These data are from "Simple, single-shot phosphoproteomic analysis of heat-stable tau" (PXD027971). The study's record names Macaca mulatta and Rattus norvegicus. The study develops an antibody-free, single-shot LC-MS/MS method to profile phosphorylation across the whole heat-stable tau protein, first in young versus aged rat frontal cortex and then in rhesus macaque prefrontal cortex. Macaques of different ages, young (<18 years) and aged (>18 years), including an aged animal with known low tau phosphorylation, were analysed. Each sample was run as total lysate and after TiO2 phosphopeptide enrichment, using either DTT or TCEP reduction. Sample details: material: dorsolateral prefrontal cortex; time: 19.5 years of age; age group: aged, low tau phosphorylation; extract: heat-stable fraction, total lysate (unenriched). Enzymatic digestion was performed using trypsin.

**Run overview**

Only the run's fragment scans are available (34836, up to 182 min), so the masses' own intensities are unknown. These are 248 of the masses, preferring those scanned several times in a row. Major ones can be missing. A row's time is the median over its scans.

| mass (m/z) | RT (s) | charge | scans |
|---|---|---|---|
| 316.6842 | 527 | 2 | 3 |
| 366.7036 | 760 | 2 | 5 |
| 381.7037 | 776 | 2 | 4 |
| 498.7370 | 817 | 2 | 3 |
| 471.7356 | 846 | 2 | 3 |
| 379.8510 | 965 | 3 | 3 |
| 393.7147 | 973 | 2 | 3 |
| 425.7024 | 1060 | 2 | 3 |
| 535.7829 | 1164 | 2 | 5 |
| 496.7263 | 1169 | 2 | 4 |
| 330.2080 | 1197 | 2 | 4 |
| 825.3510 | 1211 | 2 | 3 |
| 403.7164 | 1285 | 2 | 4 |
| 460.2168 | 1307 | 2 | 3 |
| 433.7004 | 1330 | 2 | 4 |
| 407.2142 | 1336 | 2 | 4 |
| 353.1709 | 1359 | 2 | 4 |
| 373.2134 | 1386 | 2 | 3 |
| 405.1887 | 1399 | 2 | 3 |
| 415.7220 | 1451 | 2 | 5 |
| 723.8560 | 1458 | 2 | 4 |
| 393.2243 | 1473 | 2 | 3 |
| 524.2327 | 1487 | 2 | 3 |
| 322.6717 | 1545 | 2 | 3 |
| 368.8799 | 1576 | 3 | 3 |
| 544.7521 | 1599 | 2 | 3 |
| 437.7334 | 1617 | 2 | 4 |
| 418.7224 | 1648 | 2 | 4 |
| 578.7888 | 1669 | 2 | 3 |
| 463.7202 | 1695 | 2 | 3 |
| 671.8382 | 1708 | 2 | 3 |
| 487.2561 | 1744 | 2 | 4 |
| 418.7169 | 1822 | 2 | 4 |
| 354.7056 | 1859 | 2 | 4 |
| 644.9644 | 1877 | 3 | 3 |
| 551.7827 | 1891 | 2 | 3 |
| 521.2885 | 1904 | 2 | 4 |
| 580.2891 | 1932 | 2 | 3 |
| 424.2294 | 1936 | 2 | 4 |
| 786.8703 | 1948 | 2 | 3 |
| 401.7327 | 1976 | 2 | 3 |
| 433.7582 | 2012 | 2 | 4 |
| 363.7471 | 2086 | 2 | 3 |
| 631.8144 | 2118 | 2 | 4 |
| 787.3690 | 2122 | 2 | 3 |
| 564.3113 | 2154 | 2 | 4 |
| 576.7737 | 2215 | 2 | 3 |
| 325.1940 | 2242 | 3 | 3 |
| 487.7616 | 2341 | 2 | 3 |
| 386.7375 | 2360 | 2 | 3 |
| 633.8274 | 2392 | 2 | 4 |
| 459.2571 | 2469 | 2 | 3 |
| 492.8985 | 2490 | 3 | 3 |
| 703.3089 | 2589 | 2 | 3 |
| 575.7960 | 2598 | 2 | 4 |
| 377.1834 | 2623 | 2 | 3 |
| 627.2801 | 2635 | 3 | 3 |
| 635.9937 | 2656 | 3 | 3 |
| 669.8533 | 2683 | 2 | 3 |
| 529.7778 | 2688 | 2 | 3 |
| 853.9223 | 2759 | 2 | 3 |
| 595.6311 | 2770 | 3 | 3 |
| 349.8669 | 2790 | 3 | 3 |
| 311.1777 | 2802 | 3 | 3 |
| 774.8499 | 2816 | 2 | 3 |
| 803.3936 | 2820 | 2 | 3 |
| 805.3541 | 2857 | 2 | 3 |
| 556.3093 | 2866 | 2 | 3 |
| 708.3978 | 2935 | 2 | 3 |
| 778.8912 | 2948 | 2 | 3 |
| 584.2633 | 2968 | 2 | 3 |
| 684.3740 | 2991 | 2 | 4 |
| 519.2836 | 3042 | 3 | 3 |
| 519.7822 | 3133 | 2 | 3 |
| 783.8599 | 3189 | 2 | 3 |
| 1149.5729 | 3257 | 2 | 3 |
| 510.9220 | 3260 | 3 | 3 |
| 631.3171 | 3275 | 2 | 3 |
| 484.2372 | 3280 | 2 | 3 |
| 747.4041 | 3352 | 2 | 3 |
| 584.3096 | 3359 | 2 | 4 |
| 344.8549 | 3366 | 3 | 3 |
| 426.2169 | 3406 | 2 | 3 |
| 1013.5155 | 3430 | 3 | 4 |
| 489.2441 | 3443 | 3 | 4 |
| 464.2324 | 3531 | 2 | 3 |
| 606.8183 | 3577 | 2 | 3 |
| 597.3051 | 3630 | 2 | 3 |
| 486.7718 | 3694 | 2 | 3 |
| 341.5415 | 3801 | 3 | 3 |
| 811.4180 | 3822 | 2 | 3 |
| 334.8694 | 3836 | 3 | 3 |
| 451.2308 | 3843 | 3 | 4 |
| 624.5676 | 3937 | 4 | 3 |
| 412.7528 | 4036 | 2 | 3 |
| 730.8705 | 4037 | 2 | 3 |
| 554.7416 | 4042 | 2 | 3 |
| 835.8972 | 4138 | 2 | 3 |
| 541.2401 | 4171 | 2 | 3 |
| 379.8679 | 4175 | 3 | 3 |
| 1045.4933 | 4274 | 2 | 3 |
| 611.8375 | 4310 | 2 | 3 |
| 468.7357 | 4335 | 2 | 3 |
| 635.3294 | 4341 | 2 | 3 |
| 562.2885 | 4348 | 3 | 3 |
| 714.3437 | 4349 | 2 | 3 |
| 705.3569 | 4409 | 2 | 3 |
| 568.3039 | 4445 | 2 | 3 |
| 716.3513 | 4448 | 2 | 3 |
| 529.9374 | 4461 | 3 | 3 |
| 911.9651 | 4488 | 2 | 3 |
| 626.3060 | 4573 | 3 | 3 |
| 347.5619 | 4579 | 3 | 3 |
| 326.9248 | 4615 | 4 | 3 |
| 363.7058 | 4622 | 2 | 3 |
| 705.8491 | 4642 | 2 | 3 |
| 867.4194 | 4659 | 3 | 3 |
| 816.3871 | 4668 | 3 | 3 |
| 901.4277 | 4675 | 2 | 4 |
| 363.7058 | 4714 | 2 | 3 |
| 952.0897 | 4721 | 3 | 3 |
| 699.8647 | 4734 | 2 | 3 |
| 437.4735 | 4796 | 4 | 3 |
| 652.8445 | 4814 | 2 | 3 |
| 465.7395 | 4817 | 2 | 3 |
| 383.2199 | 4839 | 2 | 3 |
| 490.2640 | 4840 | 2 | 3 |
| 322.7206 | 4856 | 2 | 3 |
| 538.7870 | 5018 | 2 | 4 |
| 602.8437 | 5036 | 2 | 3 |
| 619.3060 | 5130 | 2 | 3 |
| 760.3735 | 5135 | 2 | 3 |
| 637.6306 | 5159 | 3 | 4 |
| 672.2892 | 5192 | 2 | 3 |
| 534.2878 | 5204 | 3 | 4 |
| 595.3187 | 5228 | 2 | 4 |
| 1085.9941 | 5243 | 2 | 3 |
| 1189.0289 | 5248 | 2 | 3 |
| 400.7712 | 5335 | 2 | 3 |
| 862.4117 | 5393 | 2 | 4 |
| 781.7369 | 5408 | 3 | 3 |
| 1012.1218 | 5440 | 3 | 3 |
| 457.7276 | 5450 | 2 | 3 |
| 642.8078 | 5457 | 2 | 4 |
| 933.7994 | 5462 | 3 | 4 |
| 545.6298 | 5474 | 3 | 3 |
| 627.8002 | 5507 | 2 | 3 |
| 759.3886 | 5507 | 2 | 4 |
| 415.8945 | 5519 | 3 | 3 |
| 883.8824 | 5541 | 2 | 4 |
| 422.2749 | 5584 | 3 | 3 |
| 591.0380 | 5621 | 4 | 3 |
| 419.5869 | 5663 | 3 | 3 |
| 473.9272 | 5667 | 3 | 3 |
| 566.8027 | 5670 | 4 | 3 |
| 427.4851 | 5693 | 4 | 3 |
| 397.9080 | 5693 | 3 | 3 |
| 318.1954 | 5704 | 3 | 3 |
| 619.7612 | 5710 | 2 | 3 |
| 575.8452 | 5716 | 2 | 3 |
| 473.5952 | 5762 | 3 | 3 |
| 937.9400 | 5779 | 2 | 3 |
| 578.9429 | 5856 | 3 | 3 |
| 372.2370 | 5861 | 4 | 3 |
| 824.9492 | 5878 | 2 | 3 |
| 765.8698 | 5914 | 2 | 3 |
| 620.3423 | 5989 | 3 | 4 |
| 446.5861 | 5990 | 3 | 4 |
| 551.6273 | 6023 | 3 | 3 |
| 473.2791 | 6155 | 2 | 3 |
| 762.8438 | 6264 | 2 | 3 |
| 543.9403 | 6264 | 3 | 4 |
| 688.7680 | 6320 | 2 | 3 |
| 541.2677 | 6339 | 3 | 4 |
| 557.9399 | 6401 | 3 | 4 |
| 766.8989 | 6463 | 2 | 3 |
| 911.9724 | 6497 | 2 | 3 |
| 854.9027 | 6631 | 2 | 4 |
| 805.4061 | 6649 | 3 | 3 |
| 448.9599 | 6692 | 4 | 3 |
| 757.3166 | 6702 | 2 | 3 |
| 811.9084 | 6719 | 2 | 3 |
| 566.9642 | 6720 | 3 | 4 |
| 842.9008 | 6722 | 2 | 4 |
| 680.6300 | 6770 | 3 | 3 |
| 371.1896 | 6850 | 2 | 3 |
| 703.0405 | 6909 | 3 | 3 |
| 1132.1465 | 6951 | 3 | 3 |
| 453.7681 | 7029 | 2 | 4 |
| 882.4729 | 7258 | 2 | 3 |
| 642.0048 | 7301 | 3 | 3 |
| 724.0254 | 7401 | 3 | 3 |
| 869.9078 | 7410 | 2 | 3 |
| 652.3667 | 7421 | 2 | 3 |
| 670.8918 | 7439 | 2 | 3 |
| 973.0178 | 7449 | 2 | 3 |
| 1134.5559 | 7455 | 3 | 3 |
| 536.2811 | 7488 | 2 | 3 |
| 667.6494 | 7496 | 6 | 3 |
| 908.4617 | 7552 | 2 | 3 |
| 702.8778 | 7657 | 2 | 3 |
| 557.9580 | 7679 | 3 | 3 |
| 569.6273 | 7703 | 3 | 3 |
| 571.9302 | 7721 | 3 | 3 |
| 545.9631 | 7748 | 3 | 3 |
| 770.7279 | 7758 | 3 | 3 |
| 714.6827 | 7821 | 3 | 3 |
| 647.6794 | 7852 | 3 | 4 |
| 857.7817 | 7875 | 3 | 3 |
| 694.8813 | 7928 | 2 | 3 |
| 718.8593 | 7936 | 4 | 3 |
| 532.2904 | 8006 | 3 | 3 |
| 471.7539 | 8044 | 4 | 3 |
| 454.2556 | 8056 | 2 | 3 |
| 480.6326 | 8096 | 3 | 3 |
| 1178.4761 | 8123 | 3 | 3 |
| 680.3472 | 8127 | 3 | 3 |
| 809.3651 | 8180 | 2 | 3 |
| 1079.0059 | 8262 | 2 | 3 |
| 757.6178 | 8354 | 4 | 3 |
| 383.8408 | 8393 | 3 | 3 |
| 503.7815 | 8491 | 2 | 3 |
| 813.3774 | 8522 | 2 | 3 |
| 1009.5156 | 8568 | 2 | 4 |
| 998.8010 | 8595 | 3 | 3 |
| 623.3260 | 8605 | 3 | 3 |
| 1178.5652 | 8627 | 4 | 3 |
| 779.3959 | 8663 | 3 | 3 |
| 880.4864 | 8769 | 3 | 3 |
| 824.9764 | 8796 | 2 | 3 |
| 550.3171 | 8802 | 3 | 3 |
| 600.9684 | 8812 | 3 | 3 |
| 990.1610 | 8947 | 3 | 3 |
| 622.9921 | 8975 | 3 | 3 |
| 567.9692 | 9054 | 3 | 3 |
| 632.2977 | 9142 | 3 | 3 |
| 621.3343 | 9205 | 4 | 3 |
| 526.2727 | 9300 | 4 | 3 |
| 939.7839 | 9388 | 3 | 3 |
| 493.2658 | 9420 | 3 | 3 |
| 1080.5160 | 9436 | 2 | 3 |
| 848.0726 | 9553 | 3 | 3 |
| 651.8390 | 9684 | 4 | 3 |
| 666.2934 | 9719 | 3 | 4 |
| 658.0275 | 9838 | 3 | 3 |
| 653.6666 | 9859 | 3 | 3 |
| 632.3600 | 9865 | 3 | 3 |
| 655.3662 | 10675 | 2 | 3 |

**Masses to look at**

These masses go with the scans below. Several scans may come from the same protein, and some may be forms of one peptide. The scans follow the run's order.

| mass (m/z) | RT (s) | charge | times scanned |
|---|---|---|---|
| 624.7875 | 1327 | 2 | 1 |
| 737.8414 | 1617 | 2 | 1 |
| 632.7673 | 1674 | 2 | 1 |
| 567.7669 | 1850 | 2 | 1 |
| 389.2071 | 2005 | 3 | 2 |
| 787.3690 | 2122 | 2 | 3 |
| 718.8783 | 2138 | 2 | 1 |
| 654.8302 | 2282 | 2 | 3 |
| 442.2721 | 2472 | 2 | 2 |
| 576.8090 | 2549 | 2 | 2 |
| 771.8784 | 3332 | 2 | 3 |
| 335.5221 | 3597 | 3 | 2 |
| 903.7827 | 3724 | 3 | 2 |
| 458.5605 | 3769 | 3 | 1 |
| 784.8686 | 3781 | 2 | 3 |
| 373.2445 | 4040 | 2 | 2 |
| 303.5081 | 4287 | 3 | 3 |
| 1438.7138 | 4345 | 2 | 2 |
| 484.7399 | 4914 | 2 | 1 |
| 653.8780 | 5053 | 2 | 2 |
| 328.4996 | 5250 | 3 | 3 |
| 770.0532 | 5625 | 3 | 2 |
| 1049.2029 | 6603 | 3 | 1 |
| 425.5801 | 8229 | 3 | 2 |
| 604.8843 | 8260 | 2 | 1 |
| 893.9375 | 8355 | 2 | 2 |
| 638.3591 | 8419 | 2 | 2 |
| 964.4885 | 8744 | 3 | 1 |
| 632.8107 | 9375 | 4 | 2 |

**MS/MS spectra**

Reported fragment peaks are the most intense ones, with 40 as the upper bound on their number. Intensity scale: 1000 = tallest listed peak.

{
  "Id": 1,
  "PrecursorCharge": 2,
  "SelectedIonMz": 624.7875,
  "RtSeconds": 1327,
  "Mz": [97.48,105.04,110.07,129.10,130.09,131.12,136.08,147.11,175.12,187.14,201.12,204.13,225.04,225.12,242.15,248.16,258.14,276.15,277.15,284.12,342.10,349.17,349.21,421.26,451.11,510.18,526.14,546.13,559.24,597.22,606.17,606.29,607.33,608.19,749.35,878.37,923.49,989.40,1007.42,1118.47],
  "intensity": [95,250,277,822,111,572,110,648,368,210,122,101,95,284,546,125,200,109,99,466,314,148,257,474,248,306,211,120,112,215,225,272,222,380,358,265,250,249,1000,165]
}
Match: LQEESQNASDK
Probability correct: 99%
Fragment assignments: y1-H2O = 129.10, y1-NH3 = 130.09, y1 = 147.11, b2-NH3 = 225.12, b2 = 242.15, y3 = 349.17, y10-H2O 2+ = 559.24, y7 = 749.35, y8 = 878.37, y9-H2O = 989.40, y9 = 1007.42, y10-NH3 = 1118.47

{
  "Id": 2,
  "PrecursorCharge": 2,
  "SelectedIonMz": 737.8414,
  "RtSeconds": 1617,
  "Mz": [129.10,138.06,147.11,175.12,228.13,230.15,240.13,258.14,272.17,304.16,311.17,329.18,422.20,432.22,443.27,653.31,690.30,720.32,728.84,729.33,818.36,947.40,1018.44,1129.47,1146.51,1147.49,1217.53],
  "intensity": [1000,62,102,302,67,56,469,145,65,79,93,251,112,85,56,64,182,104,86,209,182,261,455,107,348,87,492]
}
Match: EKAQAEQEEQER
Probability correct: 99%
Fragment assignments: y1 = 175.12, a2 = 230.15, b2-H2O = 240.13, b2 = 258.14, y2 = 304.16, b3-H2O = 311.17, b3 = 329.18, y3 = 432.22, y5 = 690.30, precursor-H2O 2+ = 728.84, precursor-NH3 2+ = 729.33, y6 = 818.36, y7 = 947.40, y8 = 1018.44, y9-NH3 = 1129.47, y9 = 1146.51, y10 = 1217.53

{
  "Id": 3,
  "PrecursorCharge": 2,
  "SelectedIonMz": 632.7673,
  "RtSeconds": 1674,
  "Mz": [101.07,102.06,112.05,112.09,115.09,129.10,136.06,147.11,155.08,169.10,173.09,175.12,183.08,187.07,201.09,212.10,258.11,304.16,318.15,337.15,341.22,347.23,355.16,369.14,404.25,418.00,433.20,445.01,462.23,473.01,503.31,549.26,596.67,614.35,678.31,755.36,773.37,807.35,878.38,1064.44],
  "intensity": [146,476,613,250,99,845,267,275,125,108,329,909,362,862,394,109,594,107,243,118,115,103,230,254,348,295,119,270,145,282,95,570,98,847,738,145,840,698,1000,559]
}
Match: EAGEAEESATDR
Probability correct: 99%
Fragment assignments: a1 = 102.06, imm(R-NH3) = 112.09, a2 = 173.09, y1 = 175.12, b2-H2O = 183.08, int(GE) = 187.07, b2 = 201.09, b3 = 258.11, b4-H2O = 369.14, y4 = 462.23, y5 = 549.26, y6 = 678.31, y7 = 807.35, y8 = 878.38, y10 = 1064.44

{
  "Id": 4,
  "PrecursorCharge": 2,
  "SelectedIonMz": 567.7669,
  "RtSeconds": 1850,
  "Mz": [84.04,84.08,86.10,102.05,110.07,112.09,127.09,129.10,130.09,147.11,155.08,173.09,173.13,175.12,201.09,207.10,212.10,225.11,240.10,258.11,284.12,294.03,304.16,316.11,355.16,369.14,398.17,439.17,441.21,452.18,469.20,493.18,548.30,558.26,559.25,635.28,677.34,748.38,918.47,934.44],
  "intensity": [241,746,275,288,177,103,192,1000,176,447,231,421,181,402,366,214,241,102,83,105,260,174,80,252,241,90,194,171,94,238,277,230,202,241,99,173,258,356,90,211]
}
Match: AEDAAEAASATK
Probability correct: 99%
Fragment assignments: imm(E-H2O) = 84.04, imm(K-NH3) = 84.08, imm(E) = 102.05, y1-H2O = 129.10, y1-NH3 = 130.09, y1 = 147.11, a2 = 173.09, b2 = 201.09, int(DAA) = 258.11, b3 = 316.11, b4-H2O = 369.14, y6 = 548.30, precursor-NH3 2+ = 559.25, y7 = 677.34, y8 = 748.38, y10 = 934.44

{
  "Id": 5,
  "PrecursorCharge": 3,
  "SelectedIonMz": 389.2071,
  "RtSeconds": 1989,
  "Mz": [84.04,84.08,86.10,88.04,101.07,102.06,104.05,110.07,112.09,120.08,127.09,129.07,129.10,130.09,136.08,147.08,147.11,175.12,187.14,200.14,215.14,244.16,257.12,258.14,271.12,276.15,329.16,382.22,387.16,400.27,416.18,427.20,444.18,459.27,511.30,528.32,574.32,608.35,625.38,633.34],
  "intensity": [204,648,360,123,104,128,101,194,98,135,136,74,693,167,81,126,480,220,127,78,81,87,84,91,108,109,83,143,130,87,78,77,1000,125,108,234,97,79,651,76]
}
Match: DDRGPPQRPK
Probability correct: 99%
Fragment assignments: imm(Q-NH3) = 84.04, imm(K-NH3) = 84.08, a1 = 88.04, imm(Q) = 101.07, imm(R-NH3) = 112.09, y1-H2O = 129.10, y1-NH3 = 130.09, y1 = 147.11, y2 = 244.16, b5 2+ = 271.12, int(DRG) = 329.16, int(PQR) = 382.22, b3 = 387.16, y3 = 400.27, b4 = 444.18, y4-NH3 = 511.30, y4 = 528.32, y5-NH3 = 608.35, y5 = 625.38

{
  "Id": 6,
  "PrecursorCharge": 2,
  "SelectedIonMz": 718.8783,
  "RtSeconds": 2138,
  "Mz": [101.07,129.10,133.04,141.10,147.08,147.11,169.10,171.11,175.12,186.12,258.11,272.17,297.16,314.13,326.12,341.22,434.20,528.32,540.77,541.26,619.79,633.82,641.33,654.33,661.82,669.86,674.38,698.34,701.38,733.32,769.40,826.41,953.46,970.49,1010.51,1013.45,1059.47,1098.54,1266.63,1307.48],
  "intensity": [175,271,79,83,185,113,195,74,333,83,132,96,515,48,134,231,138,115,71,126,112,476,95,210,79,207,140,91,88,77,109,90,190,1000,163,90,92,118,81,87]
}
Match: VAPAQPSEEGPARK
Probability correct: 90%
Fragment assignments: imm(Q) = 101.07, y1-H2O = 129.10, y1 = 147.11, b2 = 171.11, int(PAQ) = 297.16, int(PSE) = 314.13, y5 = 528.32, y10-H2O 2+ = 540.77, y10-NH3 2+ = 541.26, y12 2+ = 633.82, y9-NH3 = 953.46, y9 = 970.49, y10 = 1098.54, y12 = 1266.63

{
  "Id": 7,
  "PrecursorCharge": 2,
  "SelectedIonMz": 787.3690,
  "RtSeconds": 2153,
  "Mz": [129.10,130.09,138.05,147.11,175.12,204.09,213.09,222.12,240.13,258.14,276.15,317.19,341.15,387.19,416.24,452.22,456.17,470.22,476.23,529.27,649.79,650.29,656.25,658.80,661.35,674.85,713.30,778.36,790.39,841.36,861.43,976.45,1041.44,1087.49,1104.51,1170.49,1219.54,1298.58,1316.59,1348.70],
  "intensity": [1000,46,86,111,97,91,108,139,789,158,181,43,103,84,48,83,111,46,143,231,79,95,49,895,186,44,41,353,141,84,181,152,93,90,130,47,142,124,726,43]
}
Match: EKPDQDAEGKAEEK
Probability correct: 99%
Fragment assignments: y1-H2O = 129.10, y1-NH3 = 130.09, y1 = 147.11, int(PD) = 213.09, b2-H2O = 240.13, b2 = 258.14, y2 = 276.15, int(PDQ) = 341.15, y3-H2O = 387.19, b4-H2O = 452.22, int(PDQD) = 456.17, b4 = 470.22, y4 = 476.23, b12 2+ = 649.79, y12-NH3 2+ = 650.29, int(PDQDAE) = 656.25, y12 2+ = 658.80, y6 = 661.35, b6 = 713.30, precursor-H2O 2+ = 778.36, y7 = 790.39, y8 = 861.43, y9 = 976.45, y10-NH3 = 1087.49, y10 = 1104.51, y11 = 1219.54, b12 = 1298.58, y12 = 1316.59

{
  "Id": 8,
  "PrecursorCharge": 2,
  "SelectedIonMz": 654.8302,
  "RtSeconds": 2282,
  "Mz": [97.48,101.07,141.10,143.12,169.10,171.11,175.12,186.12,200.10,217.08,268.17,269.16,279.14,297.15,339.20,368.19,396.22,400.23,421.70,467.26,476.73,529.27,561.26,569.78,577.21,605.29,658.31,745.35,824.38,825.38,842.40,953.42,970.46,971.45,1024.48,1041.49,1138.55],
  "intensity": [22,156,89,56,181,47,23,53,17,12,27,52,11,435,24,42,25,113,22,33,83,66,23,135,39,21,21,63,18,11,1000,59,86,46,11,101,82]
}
Compared with scan 6, the neutral mass is about 128.10 Da lighter. Shared peaks include scan 6's b2. Shifted by that mass, divided by the ion's charge: scan 6's y5 to 400.23 (y4 here), y9 to 842.40 (y8 here), y10 to 970.46 (y9 here), y12 to 1138.55 (y11 here), y12 2+ to 569.78 (y11 2+ here).
Match: VAPAQPSEEGPAR
Probability correct: 99%
Fragment assignments: imm(Q) = 101.07, int(AP-CO) = 141.10, a2 = 143.12, int(AP) = 169.10, b2 = 171.11, y1 = 175.12, int(AQ) = 200.10, int(SE) = 217.08, b3 = 268.17, int(PAQ) = 297.15, b4 = 339.20, int(APAQ) = 368.19, y4 = 400.23, y8 2+ = 421.70, b5 = 467.26, y9-H2O 2+ = 476.73, y5 = 529.27, y11-NH3 2+ = 561.26, y11 2+ = 569.78, y12 2+ = 605.29, y6 = 658.31, y7 = 745.35, y8-H2O = 824.38, y8-NH3 = 825.38, y8 = 842.40, y9-NH3 = 953.42, y9 = 970.46, y10-NH3 = 1024.48, y10 = 1041.49, y11 = 1138.55

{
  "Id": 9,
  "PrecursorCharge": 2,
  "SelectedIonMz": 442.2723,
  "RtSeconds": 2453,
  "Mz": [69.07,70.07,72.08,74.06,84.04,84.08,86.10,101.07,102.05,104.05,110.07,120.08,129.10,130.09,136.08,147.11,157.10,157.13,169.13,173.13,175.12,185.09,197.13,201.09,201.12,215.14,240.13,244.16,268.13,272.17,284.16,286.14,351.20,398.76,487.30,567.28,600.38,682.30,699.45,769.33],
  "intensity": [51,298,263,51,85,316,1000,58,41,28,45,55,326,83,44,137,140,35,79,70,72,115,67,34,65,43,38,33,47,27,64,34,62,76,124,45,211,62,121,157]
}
Match: SPVISRPK
Probability correct: 99%
Fragment assignments: imm(P) = 70.07, imm(V) = 72.08, imm(K-NH3) = 84.08, imm(L/I) = 86.10, y1-H2O = 129.10, y1-NH3 = 130.09, y1 = 147.11, a2 = 157.10, int(PV-CO) = 169.13, b2 = 185.09, int(PV) = 197.13, y2 = 244.16, b3 = 284.16, y7 2+ = 398.76, y4 = 487.30, y5 = 600.38, y6 = 699.45
Probably co-isolated: ISDSEGFK [z=2] - b2 = 201.12, y3 = 351.20, y5 = 567.28, y6 = 682.30, y7 = 769.33

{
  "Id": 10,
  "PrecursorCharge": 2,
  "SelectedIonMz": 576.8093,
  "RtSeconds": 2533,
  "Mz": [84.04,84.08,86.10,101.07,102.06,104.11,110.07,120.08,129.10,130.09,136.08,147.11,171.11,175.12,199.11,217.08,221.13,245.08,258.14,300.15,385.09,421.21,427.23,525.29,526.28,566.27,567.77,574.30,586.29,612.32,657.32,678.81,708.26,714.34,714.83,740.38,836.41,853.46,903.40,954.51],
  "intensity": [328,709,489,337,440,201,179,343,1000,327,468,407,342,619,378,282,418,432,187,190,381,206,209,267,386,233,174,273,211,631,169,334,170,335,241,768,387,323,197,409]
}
Match: TPTLQSHNVR
Probability correct: 99%
Fragment assignments: imm(Q-NH3) = 84.04, imm(L/I) = 86.10, imm(Q) = 101.07, imm(H) = 110.07, a2 = 171.11, y1 = 175.12, b2 = 199.11, b3 = 300.15, y7 2+ = 427.23, y4 = 525.29, y9 2+ = 526.28, y5 = 612.32, y6 = 740.38, y7 = 853.46, y8 = 954.51

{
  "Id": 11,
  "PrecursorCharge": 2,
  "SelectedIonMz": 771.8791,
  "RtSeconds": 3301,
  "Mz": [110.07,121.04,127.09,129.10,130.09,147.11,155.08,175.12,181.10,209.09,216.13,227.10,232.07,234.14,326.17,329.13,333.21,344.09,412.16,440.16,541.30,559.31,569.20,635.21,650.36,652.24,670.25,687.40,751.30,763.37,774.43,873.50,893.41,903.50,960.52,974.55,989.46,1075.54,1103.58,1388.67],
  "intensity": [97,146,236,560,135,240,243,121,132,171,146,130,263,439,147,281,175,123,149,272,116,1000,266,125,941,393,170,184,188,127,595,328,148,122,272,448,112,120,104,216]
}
Match: GPPSEDGPGVPPPSPR
Probability correct: 90%
Fragment assignments: a2 = 127.09, b2 = 155.08, y1 = 175.12, y6 = 650.36, precursor-NH3 2+ = 763.37, b10 = 893.41, y9 = 903.50, y10 = 960.52, y11 = 1075.54, y14 = 1388.67

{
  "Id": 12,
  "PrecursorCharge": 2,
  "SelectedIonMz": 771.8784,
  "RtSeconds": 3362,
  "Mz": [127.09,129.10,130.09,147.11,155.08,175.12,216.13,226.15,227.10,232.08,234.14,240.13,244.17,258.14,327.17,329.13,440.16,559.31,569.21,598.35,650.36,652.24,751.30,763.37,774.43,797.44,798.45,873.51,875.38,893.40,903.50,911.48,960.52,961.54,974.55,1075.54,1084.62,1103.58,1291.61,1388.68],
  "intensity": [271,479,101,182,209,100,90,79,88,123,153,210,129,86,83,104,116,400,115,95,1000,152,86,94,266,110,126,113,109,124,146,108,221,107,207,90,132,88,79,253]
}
Same precursor as scan 11. The peaks in common include scan 11's b2, b10, y1, y6, y9, y10, y11 and y14.
Match: GPPSEDGPGVPPPSPR
Probability correct: 90%
Fragment assignments: a2 = 127.09, b2 = 155.08, y1 = 175.12, y6 = 650.36, precursor-NH3 2+ = 763.37, b10-H2O = 875.38, b10 = 893.40, y9 = 903.50, y10 = 960.52, y11 = 1075.54, y13 = 1291.61, y14 = 1388.68

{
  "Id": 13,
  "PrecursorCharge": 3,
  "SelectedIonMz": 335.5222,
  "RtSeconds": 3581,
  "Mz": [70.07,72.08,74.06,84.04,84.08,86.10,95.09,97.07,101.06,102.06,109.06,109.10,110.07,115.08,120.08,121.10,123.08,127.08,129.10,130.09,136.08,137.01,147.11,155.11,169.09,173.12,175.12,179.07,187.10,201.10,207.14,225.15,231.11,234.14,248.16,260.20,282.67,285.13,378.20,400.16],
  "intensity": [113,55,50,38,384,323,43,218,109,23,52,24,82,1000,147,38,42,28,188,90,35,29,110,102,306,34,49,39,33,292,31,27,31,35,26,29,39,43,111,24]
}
Match: KFHTISGSK
Probability correct: 90%
Fragment assignments: y1 2+ = 74.06, imm(K-NH3) = 84.08, imm(L/I) = 86.10, y2-NH3 2+ = 109.06, imm(H) = 110.07, imm(F) = 120.08, y1-H2O = 129.10, y1-NH3 = 130.09, y1 = 147.11, y2 = 234.14, y4 = 378.20

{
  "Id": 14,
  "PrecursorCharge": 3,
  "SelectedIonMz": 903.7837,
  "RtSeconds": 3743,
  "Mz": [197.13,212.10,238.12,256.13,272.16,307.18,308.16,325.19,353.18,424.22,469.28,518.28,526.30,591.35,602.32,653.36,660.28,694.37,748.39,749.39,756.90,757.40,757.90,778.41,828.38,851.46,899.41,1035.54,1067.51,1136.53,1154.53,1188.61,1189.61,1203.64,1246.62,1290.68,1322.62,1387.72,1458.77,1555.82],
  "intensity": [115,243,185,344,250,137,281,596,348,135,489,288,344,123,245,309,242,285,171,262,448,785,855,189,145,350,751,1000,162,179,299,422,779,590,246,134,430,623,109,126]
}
Match: ASDEKEPAAPASPAPSPAPSPTPSPPQK
Probability correct: 90%
Fragment assignments: int(PAS-H2O) = 238.12, int(PAS) = 256.13, int(PASP) = 353.18, int(PASPA) = 424.22, y4 = 469.28, y10 2+ = 518.28, y12 2+ = 602.32, y6 = 653.36, b6 = 660.28, y14 2+ = 694.37, y16 2+ = 778.41, b8 = 828.38, y8 = 851.46, b9 = 899.41, y10 = 1035.54, b11 = 1067.51, b12-H2O = 1136.53, b12 = 1154.53, y12 = 1203.64, y13 = 1290.68, b14 = 1322.62, y14 = 1387.72, y15 = 1458.77, y16 = 1555.82

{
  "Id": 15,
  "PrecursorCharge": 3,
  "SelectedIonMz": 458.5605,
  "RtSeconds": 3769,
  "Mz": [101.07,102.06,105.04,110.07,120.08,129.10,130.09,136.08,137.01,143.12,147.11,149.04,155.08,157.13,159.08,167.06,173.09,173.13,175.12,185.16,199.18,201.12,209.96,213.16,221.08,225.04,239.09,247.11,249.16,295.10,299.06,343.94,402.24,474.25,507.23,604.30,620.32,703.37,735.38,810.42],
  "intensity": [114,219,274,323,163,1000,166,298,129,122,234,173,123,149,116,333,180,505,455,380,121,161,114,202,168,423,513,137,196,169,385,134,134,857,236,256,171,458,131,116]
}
Match: SIQHSISM[Oxidation]PAMR
Probability correct: 90%
Fragment assignments: imm(Q) = 101.07, imm(H) = 110.07, a2 = 173.13, y1 = 175.12, b2 = 201.12, y4 = 474.25, b7-H2O = 735.38

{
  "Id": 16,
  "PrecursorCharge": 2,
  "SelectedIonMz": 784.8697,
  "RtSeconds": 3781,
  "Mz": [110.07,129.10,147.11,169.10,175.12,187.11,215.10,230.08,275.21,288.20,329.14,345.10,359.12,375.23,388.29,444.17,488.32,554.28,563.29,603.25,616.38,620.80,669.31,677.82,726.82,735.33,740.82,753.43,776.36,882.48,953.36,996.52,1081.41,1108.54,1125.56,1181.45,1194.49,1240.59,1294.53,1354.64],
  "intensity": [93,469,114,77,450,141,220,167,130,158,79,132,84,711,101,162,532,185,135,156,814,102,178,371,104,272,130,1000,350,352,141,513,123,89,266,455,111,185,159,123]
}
Match: VDNDENEHQLSLR
Probability correct: 99%
Fragment assignments: imm(H) = 110.07, y1 = 175.12, a2 = 187.11, b2 = 215.10, int(DN) = 230.08, y2 = 288.20, b3 = 329.14, int(DND) = 345.10, int(NDE) = 359.12, y3 = 375.23, b4 = 444.17, y4 = 488.32, y9-H2O 2+ = 554.28, y9 2+ = 563.29, y5 = 616.38, y10 2+ = 620.80, y11-NH3 2+ = 669.31, y11 2+ = 677.82, y12-NH3 2+ = 726.82, y12 2+ = 735.33, y6 = 753.43, precursor-NH3 2+ = 776.36, y7 = 882.48, b8 = 953.36, y8 = 996.52, b9 = 1081.41, y9-NH3 = 1108.54, y9 = 1125.56, b10 = 1194.49, y10 = 1240.59, y11 = 1354.64

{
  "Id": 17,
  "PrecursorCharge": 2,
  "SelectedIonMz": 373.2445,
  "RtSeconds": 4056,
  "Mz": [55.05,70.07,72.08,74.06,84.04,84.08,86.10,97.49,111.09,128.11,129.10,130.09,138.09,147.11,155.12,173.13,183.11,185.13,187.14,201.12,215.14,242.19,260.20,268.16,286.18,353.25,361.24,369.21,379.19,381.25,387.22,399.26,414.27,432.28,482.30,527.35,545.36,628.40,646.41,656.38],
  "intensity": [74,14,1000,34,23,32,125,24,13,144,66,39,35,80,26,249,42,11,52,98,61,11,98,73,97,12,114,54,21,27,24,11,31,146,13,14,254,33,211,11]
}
Match: VTLATLK
Probability correct: 95%
Fragment assignments: imm(V) = 72.08, imm(T) = 74.06, imm(K-NH3) = 84.08, imm(L/I) = 86.10, y1-H2O = 129.10, y1-NH3 = 130.09, y1 = 147.11, a2 = 173.13, b2-H2O = 183.11, int(LA) = 185.13, int(TL-CO) = 187.14, b2 = 201.12, int(TL) = 215.14, y2-H2O = 242.19, y2 = 260.20, int(TLA-H2O) = 268.16, int(TLA) = 286.18, y3 = 361.24, int(TLAT) = 387.22, int(LATL) = 399.26, y4-H2O = 414.27, y4 = 432.28, y5-H2O = 527.35, y5 = 545.36, y6-H2O = 628.40, y6 = 646.41

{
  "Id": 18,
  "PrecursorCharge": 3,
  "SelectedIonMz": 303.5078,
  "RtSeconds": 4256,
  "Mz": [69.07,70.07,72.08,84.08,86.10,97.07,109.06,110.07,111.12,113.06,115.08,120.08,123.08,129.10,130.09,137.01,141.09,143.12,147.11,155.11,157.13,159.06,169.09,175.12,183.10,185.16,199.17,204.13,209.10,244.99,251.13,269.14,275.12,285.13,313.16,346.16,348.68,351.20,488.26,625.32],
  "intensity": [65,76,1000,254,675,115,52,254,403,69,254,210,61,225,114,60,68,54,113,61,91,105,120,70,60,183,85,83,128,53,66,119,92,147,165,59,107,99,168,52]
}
Match: VLAHHFGK
Probability correct: 99%
Fragment assignments: imm(V) = 72.08, imm(K-NH3) = 84.08, imm(L/I) = 86.10, imm(H) = 110.07, imm(F) = 120.08, y1-H2O = 129.10, y1-NH3 = 130.09, y1 = 147.11, a2 = 185.16, y2 = 204.13, int(AH) = 209.10, int(HH) = 275.12, int(HF) = 285.13, y5 2+ = 313.16, int(AHH) = 346.16, y6 2+ = 348.68, y3 = 351.20, y4 = 488.26, y5 = 625.32

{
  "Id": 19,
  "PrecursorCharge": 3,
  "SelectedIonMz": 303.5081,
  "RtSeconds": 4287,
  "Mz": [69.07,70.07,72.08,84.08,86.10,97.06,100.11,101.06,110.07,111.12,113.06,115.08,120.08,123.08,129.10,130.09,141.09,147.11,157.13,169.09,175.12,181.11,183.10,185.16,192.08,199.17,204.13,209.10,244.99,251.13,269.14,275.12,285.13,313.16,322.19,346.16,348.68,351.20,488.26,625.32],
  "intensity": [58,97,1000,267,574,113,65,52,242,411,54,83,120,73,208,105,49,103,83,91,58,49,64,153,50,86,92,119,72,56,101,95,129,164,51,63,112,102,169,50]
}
The same precursor as scan 18. Shared peaks include scan 18's y1, y2, y3, y4, y5, y5 2+ and y6 2+.
Match: VLAHHFGK
Probability correct: 99%
Fragment assignments: imm(V) = 72.08, imm(K-NH3) = 84.08, imm(L/I) = 86.10, imm(H) = 110.07, imm(F) = 120.08, y1-H2O = 129.10, y1-NH3 = 130.09, y1 = 147.11, int(AH-CO) = 181.11, a2 = 185.16, y2 = 204.13, int(AH) = 209.10, int(HH) = 275.12, int(HF) = 285.13, y5 2+ = 313.16, int(LAH) = 322.19, int(AHH) = 346.16, y6 2+ = 348.68, y3 = 351.20, y4 = 488.26, y5 = 625.32

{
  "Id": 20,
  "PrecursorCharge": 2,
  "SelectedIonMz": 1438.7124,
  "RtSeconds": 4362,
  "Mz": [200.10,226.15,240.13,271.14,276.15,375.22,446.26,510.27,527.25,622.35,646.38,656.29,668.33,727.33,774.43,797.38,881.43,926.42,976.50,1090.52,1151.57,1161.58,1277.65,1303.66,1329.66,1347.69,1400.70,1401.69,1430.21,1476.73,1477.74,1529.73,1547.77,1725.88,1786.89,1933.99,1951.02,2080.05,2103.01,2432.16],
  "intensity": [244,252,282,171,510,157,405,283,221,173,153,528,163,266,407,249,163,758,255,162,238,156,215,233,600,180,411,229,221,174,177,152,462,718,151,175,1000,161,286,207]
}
Match: AQAPAASAEEPKPVEAPAANSDQTVAVKE
Probability correct: 99%
Fragment assignments: b2 = 200.10, int(PK) = 226.15, int(APA) = 240.13, b3 = 271.14, y2 = 276.15, y3 = 375.22, y4 = 446.26, b6 = 510.27, int(PAASAE) = 527.25, int(PKPVEA) = 622.35, y6 = 646.38, b8 = 668.33, y7 = 774.43, b9 = 797.38, b10 = 926.42, y9 = 976.50, y10 = 1090.52, b12 = 1151.57, y11 = 1161.58, y26 2+ = 1303.66, y13 = 1329.66, b14 = 1347.69, y14 = 1400.70, precursor-NH3 2+ = 1430.21, b15 = 1476.73, b15 isotope = 1477.74, y15 = 1529.73, b16 = 1547.77, y17 = 1725.88, b19 = 1786.89, y19-NH3 = 1933.99, y19 = 1951.02, y20 = 2080.05, b22 = 2103.01

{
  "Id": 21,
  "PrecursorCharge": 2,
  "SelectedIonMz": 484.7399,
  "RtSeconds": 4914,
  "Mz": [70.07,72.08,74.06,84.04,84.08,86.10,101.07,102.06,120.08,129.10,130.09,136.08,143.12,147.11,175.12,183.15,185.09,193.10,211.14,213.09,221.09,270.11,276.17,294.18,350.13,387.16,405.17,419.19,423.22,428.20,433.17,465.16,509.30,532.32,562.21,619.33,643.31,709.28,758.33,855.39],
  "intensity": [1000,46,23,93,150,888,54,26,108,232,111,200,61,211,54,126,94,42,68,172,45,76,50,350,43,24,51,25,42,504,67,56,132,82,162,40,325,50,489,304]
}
Match: LPDGYEFK
Probability correct: 99%
Fragment assignments: imm(P) = 70.07, imm(E-H2O) = 84.04, imm(K-NH3) = 84.08, imm(L/I) = 86.10, imm(E) = 102.06, imm(F) = 120.08, y1-H2O = 129.10, y1-NH3 = 130.09, imm(Y) = 136.08, y1 = 147.11, a2 = 183.15, int(PD-CO) = 185.09, int(GY-CO) = 193.10, b2 = 211.14, int(PD) = 213.09, int(GY) = 221.09, int(PDG) = 270.11, y2-H2O = 276.17, y2 = 294.18, int(GYE) = 350.13, y7-H2O 2+ = 419.19, y3 = 423.22, y7 2+ = 428.20, int(PDGY) = 433.17, int(DGYE) = 465.16, int(PDGYE) = 562.21, y5 = 643.31, int(PDGYEF) = 709.28, y6 = 758.33, y7 = 855.39

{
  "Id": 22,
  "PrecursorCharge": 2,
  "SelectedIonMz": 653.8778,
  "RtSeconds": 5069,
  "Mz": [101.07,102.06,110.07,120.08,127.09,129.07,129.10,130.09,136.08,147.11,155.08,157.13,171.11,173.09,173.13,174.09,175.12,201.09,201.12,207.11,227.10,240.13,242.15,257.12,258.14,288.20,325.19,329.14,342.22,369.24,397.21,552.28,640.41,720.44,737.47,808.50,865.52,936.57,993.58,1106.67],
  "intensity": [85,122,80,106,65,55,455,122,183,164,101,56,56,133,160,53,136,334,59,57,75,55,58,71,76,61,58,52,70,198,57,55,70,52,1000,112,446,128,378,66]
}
Match: AELGAGAPPVVVAR
Probability correct: 99%
Fragment assignments: int(GA-CO) = 101.07, imm(E) = 102.06, int(GA) = 129.07, int(LG) = 171.11, a2 = 173.09, y1 = 175.12, b2 = 201.09, int(LGA) = 242.15, int(GAGA) = 257.12, y7 2+ = 369.24, b7-H2O = 552.28, y6 = 640.41, y7-NH3 = 720.44, y7 = 737.47, y8 = 808.50, y9 = 865.52, y10 = 936.57, y11 = 993.58, y12 = 1106.67

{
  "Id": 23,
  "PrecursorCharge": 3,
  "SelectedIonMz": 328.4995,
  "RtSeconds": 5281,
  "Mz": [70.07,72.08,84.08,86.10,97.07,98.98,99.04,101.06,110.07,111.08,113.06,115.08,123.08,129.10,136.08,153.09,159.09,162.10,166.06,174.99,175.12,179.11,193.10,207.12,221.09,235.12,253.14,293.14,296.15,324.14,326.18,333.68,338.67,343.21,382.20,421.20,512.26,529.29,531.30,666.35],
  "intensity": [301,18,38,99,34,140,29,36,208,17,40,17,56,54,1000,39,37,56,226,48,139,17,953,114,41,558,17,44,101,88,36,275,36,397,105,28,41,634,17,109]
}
Match: GYPHWPAR
Probability correct: 99%
Fragment assignments: imm(P) = 70.07, imm(H) = 110.07, imm(Y) = 136.08, imm(W) = 159.09, y1 = 175.12, a2 = 193.10, int(PH-CO) = 207.12, b2 = 221.09, int(PH) = 235.12, int(HW-CO) = 296.15, int(HW) = 324.14, y3-NH3 = 326.18, y5 2+ = 333.68, y3 = 343.21, y6 2+ = 382.20, int(PHW) = 421.20, y4-NH3 = 512.26, y4 = 529.29, y5 = 666.35

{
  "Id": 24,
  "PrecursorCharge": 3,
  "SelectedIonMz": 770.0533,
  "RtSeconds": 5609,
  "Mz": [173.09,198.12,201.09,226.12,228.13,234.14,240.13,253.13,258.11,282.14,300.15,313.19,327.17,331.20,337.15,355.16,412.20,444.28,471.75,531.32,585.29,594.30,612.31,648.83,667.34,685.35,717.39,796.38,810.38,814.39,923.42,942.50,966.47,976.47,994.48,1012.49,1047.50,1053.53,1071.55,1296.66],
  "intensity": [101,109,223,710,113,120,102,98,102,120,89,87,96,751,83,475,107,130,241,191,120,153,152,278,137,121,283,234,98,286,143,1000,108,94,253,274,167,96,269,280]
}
Match: EAVQKEEPTPQEPQWSLPSK
Probability correct: 99%
Fragment assignments: a2 = 173.09, int(PQ-CO) = 198.12, b2 = 201.09, int(PQ) = 226.12, int(VQ) = 228.13, y2 = 234.14, int(QE) = 258.11, b3-H2O = 282.14, b3 = 300.15, y3-H2O = 313.19, int(TPQ) = 327.17, y3 = 331.20, int(PQE-H2O) = 337.15, int(PQE) = 355.16, int(PQW) = 412.20, y4 = 444.28, y8 2+ = 471.75, y5 = 531.32, y11 2+ = 648.83, b6-H2O = 667.34, b6 = 685.35, y6 = 717.39, b14 2+ = 796.38, b7 = 814.39, y8 = 942.50, b9-H2O = 994.48, b9 = 1012.49, y9-H2O = 1053.53, y9 = 1071.55, y11 = 1296.66

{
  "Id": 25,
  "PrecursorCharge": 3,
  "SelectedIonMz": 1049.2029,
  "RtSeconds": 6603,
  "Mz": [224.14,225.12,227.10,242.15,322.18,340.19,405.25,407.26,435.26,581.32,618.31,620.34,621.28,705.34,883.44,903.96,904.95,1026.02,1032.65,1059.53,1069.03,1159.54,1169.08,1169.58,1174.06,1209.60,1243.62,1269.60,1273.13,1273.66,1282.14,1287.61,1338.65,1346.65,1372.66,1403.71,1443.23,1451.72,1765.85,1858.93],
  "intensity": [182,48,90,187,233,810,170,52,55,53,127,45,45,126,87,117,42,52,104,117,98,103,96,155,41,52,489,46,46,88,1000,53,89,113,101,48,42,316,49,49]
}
Match: QLPLEPESLSGQVGPRPAPVQEESPSSEAK with an M+2 precursor
Probability correct: 90%
Fragment assignments: b2-H2O = 224.14, b2-NH3 = 225.12, int(EP) = 227.10, b2 = 242.15, b3-NH3 = 322.18, int(PLE) = 340.19, b4-NH3 = 435.26, b5 = 581.32, y6 = 618.31, y7 = 705.34, y17 2+ = 883.44, y21 2+ = 1069.03, y23 2+ = 1169.08, y23 2+ isotope = 1169.58, y12-H2O = 1269.60, y25-H2O 2+ = 1273.13, y25 2+ = 1282.14, y12 = 1287.61, y26 2+ = 1346.65, y28 2+ = 1451.72, y17 = 1765.85

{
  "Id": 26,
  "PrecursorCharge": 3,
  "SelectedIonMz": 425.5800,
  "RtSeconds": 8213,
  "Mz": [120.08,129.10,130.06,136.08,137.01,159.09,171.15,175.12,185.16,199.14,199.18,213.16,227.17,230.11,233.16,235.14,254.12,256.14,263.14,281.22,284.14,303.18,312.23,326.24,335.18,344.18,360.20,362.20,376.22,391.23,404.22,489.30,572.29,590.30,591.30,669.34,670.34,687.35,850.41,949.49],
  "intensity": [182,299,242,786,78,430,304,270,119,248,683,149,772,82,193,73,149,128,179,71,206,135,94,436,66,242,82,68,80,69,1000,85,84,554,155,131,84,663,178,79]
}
Match: LLVVYPWTQR
Probability correct: 99%
Fragment assignments: imm(Y) = 136.08, imm(W) = 159.09, int(VV-CO) = 171.15, y1 = 175.12, int(LV-CO) = 185.16, int(VV) = 199.14, a2 = 199.18, int(LV) = 213.16, b2 = 227.17, int(TQ) = 230.11, int(VY-CO) = 235.14, int(PW-CO) = 256.14, int(VY) = 263.14, int(PW) = 284.14, y2 = 303.18, int(LVV) = 312.23, b3 = 326.24, y5-H2O 2+ = 335.18, y5 2+ = 344.18, int(VVY) = 362.20, y3 = 404.22, y4-H2O = 572.29, y4 = 590.30, y5-H2O = 669.34, y5 = 687.35, y6 = 850.41, y7 = 949.49

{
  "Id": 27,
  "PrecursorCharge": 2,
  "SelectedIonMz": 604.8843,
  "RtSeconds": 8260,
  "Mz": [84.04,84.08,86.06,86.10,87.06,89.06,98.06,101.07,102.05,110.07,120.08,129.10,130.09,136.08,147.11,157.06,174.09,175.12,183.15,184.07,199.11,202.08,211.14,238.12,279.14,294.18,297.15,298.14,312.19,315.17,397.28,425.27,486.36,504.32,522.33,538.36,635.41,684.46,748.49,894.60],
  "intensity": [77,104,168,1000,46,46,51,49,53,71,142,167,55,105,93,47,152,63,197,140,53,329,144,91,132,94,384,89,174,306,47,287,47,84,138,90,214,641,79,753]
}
Match: NSIPIPTIIIK
Probability correct: 99%
Fragment assignments: imm(K-NH3) = 84.08, imm(L/I) = 86.10, a1 = 87.06, y1-H2O = 129.10, y1-NH3 = 130.09, y1 = 147.11, a2 = 174.09, int(IP-CO) = 183.15, b2-H2O = 184.07, int(PT) = 199.11, b2 = 202.08, int(IP) = 211.14, int(IPT-H2O) = 294.18, b3-H2O = 297.15, b3-NH3 = 298.14, int(IPT) = 312.19, b3 = 315.17, int(IPTI) = 425.27, y4 = 486.36, int(PIPTI) = 522.33, int(PTIII) = 538.36, int(PIPTII) = 635.41, y6 = 684.46, y8 = 894.60

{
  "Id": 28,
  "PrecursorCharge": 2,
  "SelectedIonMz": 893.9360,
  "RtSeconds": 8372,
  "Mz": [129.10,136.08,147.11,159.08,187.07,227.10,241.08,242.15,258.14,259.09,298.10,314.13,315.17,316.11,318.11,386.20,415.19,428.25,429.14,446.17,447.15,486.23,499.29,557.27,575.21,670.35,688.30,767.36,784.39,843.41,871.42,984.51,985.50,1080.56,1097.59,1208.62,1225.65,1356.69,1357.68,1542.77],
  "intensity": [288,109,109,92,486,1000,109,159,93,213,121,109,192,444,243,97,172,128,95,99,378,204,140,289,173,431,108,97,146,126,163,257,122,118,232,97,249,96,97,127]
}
Match: GNKDAAINSLLQMGEEP
Probability correct: 99%
Fragment assignments: int(DA-CO) = 159.08, int(DA) = 187.07, y2-H2O = 227.10, int(EE-H2O) = 241.08, int(LQ) = 242.15, int(EE) = 259.09, int(GEE-H2O) = 298.10, int(KDA) = 315.17, int(GEE) = 316.11, int(MGE) = 318.11, int(KDAA) = 386.20, b4 = 415.19, int(QMGE) = 446.17, int(MGEE) = 447.15, b5 = 486.23, b6 = 557.27, b7 = 670.35, b8-NH3 = 767.36, b8 = 784.39, b9 = 871.42, b10 = 984.51, b11-NH3 = 1080.56, b11 = 1097.59, b12-NH3 = 1208.62, b12 = 1225.65, b13 = 1356.69, b13 isotope = 1357.68

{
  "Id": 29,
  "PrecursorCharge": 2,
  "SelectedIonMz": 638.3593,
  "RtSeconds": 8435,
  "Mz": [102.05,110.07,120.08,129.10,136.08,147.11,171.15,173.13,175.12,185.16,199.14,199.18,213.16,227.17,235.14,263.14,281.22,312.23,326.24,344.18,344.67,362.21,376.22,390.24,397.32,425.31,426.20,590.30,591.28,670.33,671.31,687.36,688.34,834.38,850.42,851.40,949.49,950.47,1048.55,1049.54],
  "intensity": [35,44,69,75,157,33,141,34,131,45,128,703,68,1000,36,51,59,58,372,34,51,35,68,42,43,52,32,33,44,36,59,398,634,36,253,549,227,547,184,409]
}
Relative to scan 26, this peptide measures about 0.99 Da heavier. Shared peaks include that scan's b2, b3 and y1. Shifted by that mass, divided by the ion's charge: scan 26's y4 to 591.28, y5 to 688.34, y5 2+ to 344.67, y6 to 851.40, y7 to 950.47.
Match: LLVVYPWTQ[Deamidated]R
Probability correct: 95%
Fragment assignments: imm(Y) = 136.08, int(VV-CO) = 171.15, y1 = 175.12, int(LV-CO) = 185.16, int(VV) = 199.14, a2 = 199.18, int(LV) = 213.16, b2 = 227.17, int(VY-CO) = 235.14, int(VY) = 263.14, int(LVV) = 312.23, b3 = 326.24, y5 2+ = 344.67, int(VVY) = 362.21, a4 = 397.32, b4 = 425.31, y6 2+ = 426.20, y4 = 591.28, y5-H2O = 670.33, y5-NH3 = 671.31, y5 = 688.34, y6-NH3 = 834.38, y6 = 851.40, y7 = 950.47, y8 = 1049.54

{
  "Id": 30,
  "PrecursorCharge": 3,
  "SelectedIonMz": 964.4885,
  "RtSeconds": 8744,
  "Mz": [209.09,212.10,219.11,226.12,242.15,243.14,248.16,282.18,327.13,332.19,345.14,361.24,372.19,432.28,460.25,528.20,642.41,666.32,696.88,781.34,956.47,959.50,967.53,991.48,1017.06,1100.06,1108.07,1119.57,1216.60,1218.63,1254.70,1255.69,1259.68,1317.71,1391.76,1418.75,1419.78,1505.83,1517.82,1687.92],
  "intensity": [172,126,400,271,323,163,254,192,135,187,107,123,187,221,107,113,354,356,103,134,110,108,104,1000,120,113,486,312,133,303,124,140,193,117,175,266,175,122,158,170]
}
Match: FAIQTDPNSNDGLVTVVKPIDFETNR with an M+1 precursor
Probability correct: 75%
Close rivals: FAIQTDPNSN[Deamidated]DGLVTVVKPIDFETNR (5%); something unlisted (20%)
Fragment assignments for the first candidate: int(PN) = 212.10, b2 = 219.11, int(IQ) = 242.15, int(DPN) = 327.13, b3 = 332.19, int(QTD) = 345.14, b4 = 460.25, int(PNSND) = 528.20, y5 = 666.32, y6 = 781.34, y8 = 991.48, y20 2+ = 1108.07, y9 = 1119.57, y10 = 1218.63, y11 = 1317.71, y12 = 1418.75, y13 = 1517.82, y15 = 1687.92

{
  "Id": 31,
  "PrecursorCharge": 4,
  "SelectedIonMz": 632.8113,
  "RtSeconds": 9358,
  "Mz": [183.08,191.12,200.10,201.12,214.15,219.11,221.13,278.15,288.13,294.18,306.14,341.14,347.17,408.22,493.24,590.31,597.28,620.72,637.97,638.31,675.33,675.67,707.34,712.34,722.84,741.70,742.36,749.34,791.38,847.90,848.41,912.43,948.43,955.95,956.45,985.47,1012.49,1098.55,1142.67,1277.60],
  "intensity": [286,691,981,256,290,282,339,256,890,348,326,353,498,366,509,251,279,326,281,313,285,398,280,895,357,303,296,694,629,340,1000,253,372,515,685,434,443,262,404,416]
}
Match: GTFAQLSELHCDKLHVDPENFK
Probability correct: 99%
Fragment assignments: int(FA-CO) = 191.12, int(AQ) = 200.10, int(LS) = 201.12, int(FA) = 219.11, b3-H2O = 288.13, y2 = 294.18, b3 = 306.14, int(PEN) = 341.14, int(FAQ) = 347.17, y3 = 408.22, y8 2+ = 493.24, y17 3+ = 675.33, y17 3+ isotope = 675.67, y12 2+ = 722.84, y19 3+ = 741.70, y6 = 749.34, y13 2+ = 791.38, y7 = 848.41, y15 2+ = 912.43, y16 2+ = 955.95, y16 2+ isotope = 956.45, y8 = 985.47, y17 2+ = 1012.49, y9 = 1098.55

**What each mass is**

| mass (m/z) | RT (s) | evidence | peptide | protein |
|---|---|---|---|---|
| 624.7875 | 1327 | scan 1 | LQEESQNASDK | Sipa1l1 |
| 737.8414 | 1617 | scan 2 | EKAQAEQEEQER | MAP7D1 |
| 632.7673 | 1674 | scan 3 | EAGEAEESATDR | PAG1 |
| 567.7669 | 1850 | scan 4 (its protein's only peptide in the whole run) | AEDAAEAASATK | PNMA6F (rests on one peptide) |
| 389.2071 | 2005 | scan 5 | DDRGPPQRPK | EIF4B |
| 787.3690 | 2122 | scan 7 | EKPDQDAEGKAEEK | BASP1 |
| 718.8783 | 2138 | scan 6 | VAPAQPSEEGPARK | EIF4B |
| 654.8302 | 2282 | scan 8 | VAPAQPSEEGPAR | EIF4B |
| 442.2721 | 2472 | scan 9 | SPVISRPK | ENAH |
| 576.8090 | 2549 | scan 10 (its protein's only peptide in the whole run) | TPTLQSHNVR | ATP8 (rests on one peptide) |
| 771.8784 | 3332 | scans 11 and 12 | GPPSEDGPGVPPPSPR | SHANK1 |
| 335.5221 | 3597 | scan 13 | KFHTISGSK | HNRNPAB |
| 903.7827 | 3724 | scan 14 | ASDEKEPAAPASPAPSPAPSPTPSPPQK | MAP7D1 |
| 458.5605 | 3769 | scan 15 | SIQHSISM[Oxidation]PAMR | TPD52 |
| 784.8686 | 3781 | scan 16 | VDNDENEHQLSLR | NPM1 |
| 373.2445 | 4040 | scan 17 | VTLATLK | NPM1 |
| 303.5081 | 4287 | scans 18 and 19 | VLAHHFGK | HBB (or a close relative) |
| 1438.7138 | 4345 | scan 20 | AQAPAASAEEPKPVEAPAANSDQTVAVKE | BASP1 |
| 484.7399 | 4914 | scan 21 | LPDGYEFK | LGALS1 |
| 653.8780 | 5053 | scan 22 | AELGAGAPPVVVAR | MAP7D1 |
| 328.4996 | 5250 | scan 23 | GYPHWPAR | PSIP1 (or a close relative) |
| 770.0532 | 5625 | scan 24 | EAVQKEEPTPQEPQWSLPSK | MAP7D1 |
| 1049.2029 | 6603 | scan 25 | QLPLEPESLSGQVGPRPAPVQEESPSSEAK with an M+2 precursor | MAP7D1 |
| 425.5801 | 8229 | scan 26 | LLVVYPWTQR | a variant or close relative of HBB |
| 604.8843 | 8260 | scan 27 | NSIPIPTIIIK | SHANK1 |
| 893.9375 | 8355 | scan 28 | GNKDAAINSLLQMGEEP | TOLLIP |
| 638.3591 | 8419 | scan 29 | LLVVYPWTQ[Deamidated]R | a variant or close relative of HBB |
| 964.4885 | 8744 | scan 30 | FAIQTDPNSNDGLVTVVKPIDFETNR with an M+1 precursor (uncertain) | CDH2, if the peptide is right |
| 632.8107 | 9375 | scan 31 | GTFAQLSELHCDKLHVDPENFK | HBB (or a close relative) |

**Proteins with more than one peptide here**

- Scans 2, 14, 22, 24 and 25: 5 peptides of MAP7 domain containing 1 (MAP7D1, A0A5F7Z8M9). These scans cover residues 7-20, 63-92, 533-560, 660-671 and 759-778 of its 841 residues.
- Scans 5, 6 and 8: 3 peptides of Eukaryotic translation initiation factor 4B (EIF4B, I0FPS4). These scans cover residues 320-329 and 513-526 of its 612 residues.
- Scans 7 and 20: 2 peptides of Brain abundant membrane attached signal protein 1 (BASP1, H9ERL9). These scans cover residues 56-69 and 199-227 of its 227 residues.
- Scans 11, 12 and 27: 2 peptides of SH3 and multiple ankyrin repeat domains protein 1 (SHANK1, F7HHF0). These scans cover residues 1151-1161 and 1511-1526 of its 2163 residues.
- Scans 16 and 17: 2 peptides of Nucleophosmin (NPM1, F7AWJ2). These scans cover residues 33-45 and 74-80 of its 294 residues.
- Scans 18, 19, 26, 29 and 31: 3 peptides of Hemoglobin subunit beta (HBB, P02026) or of its close relatives.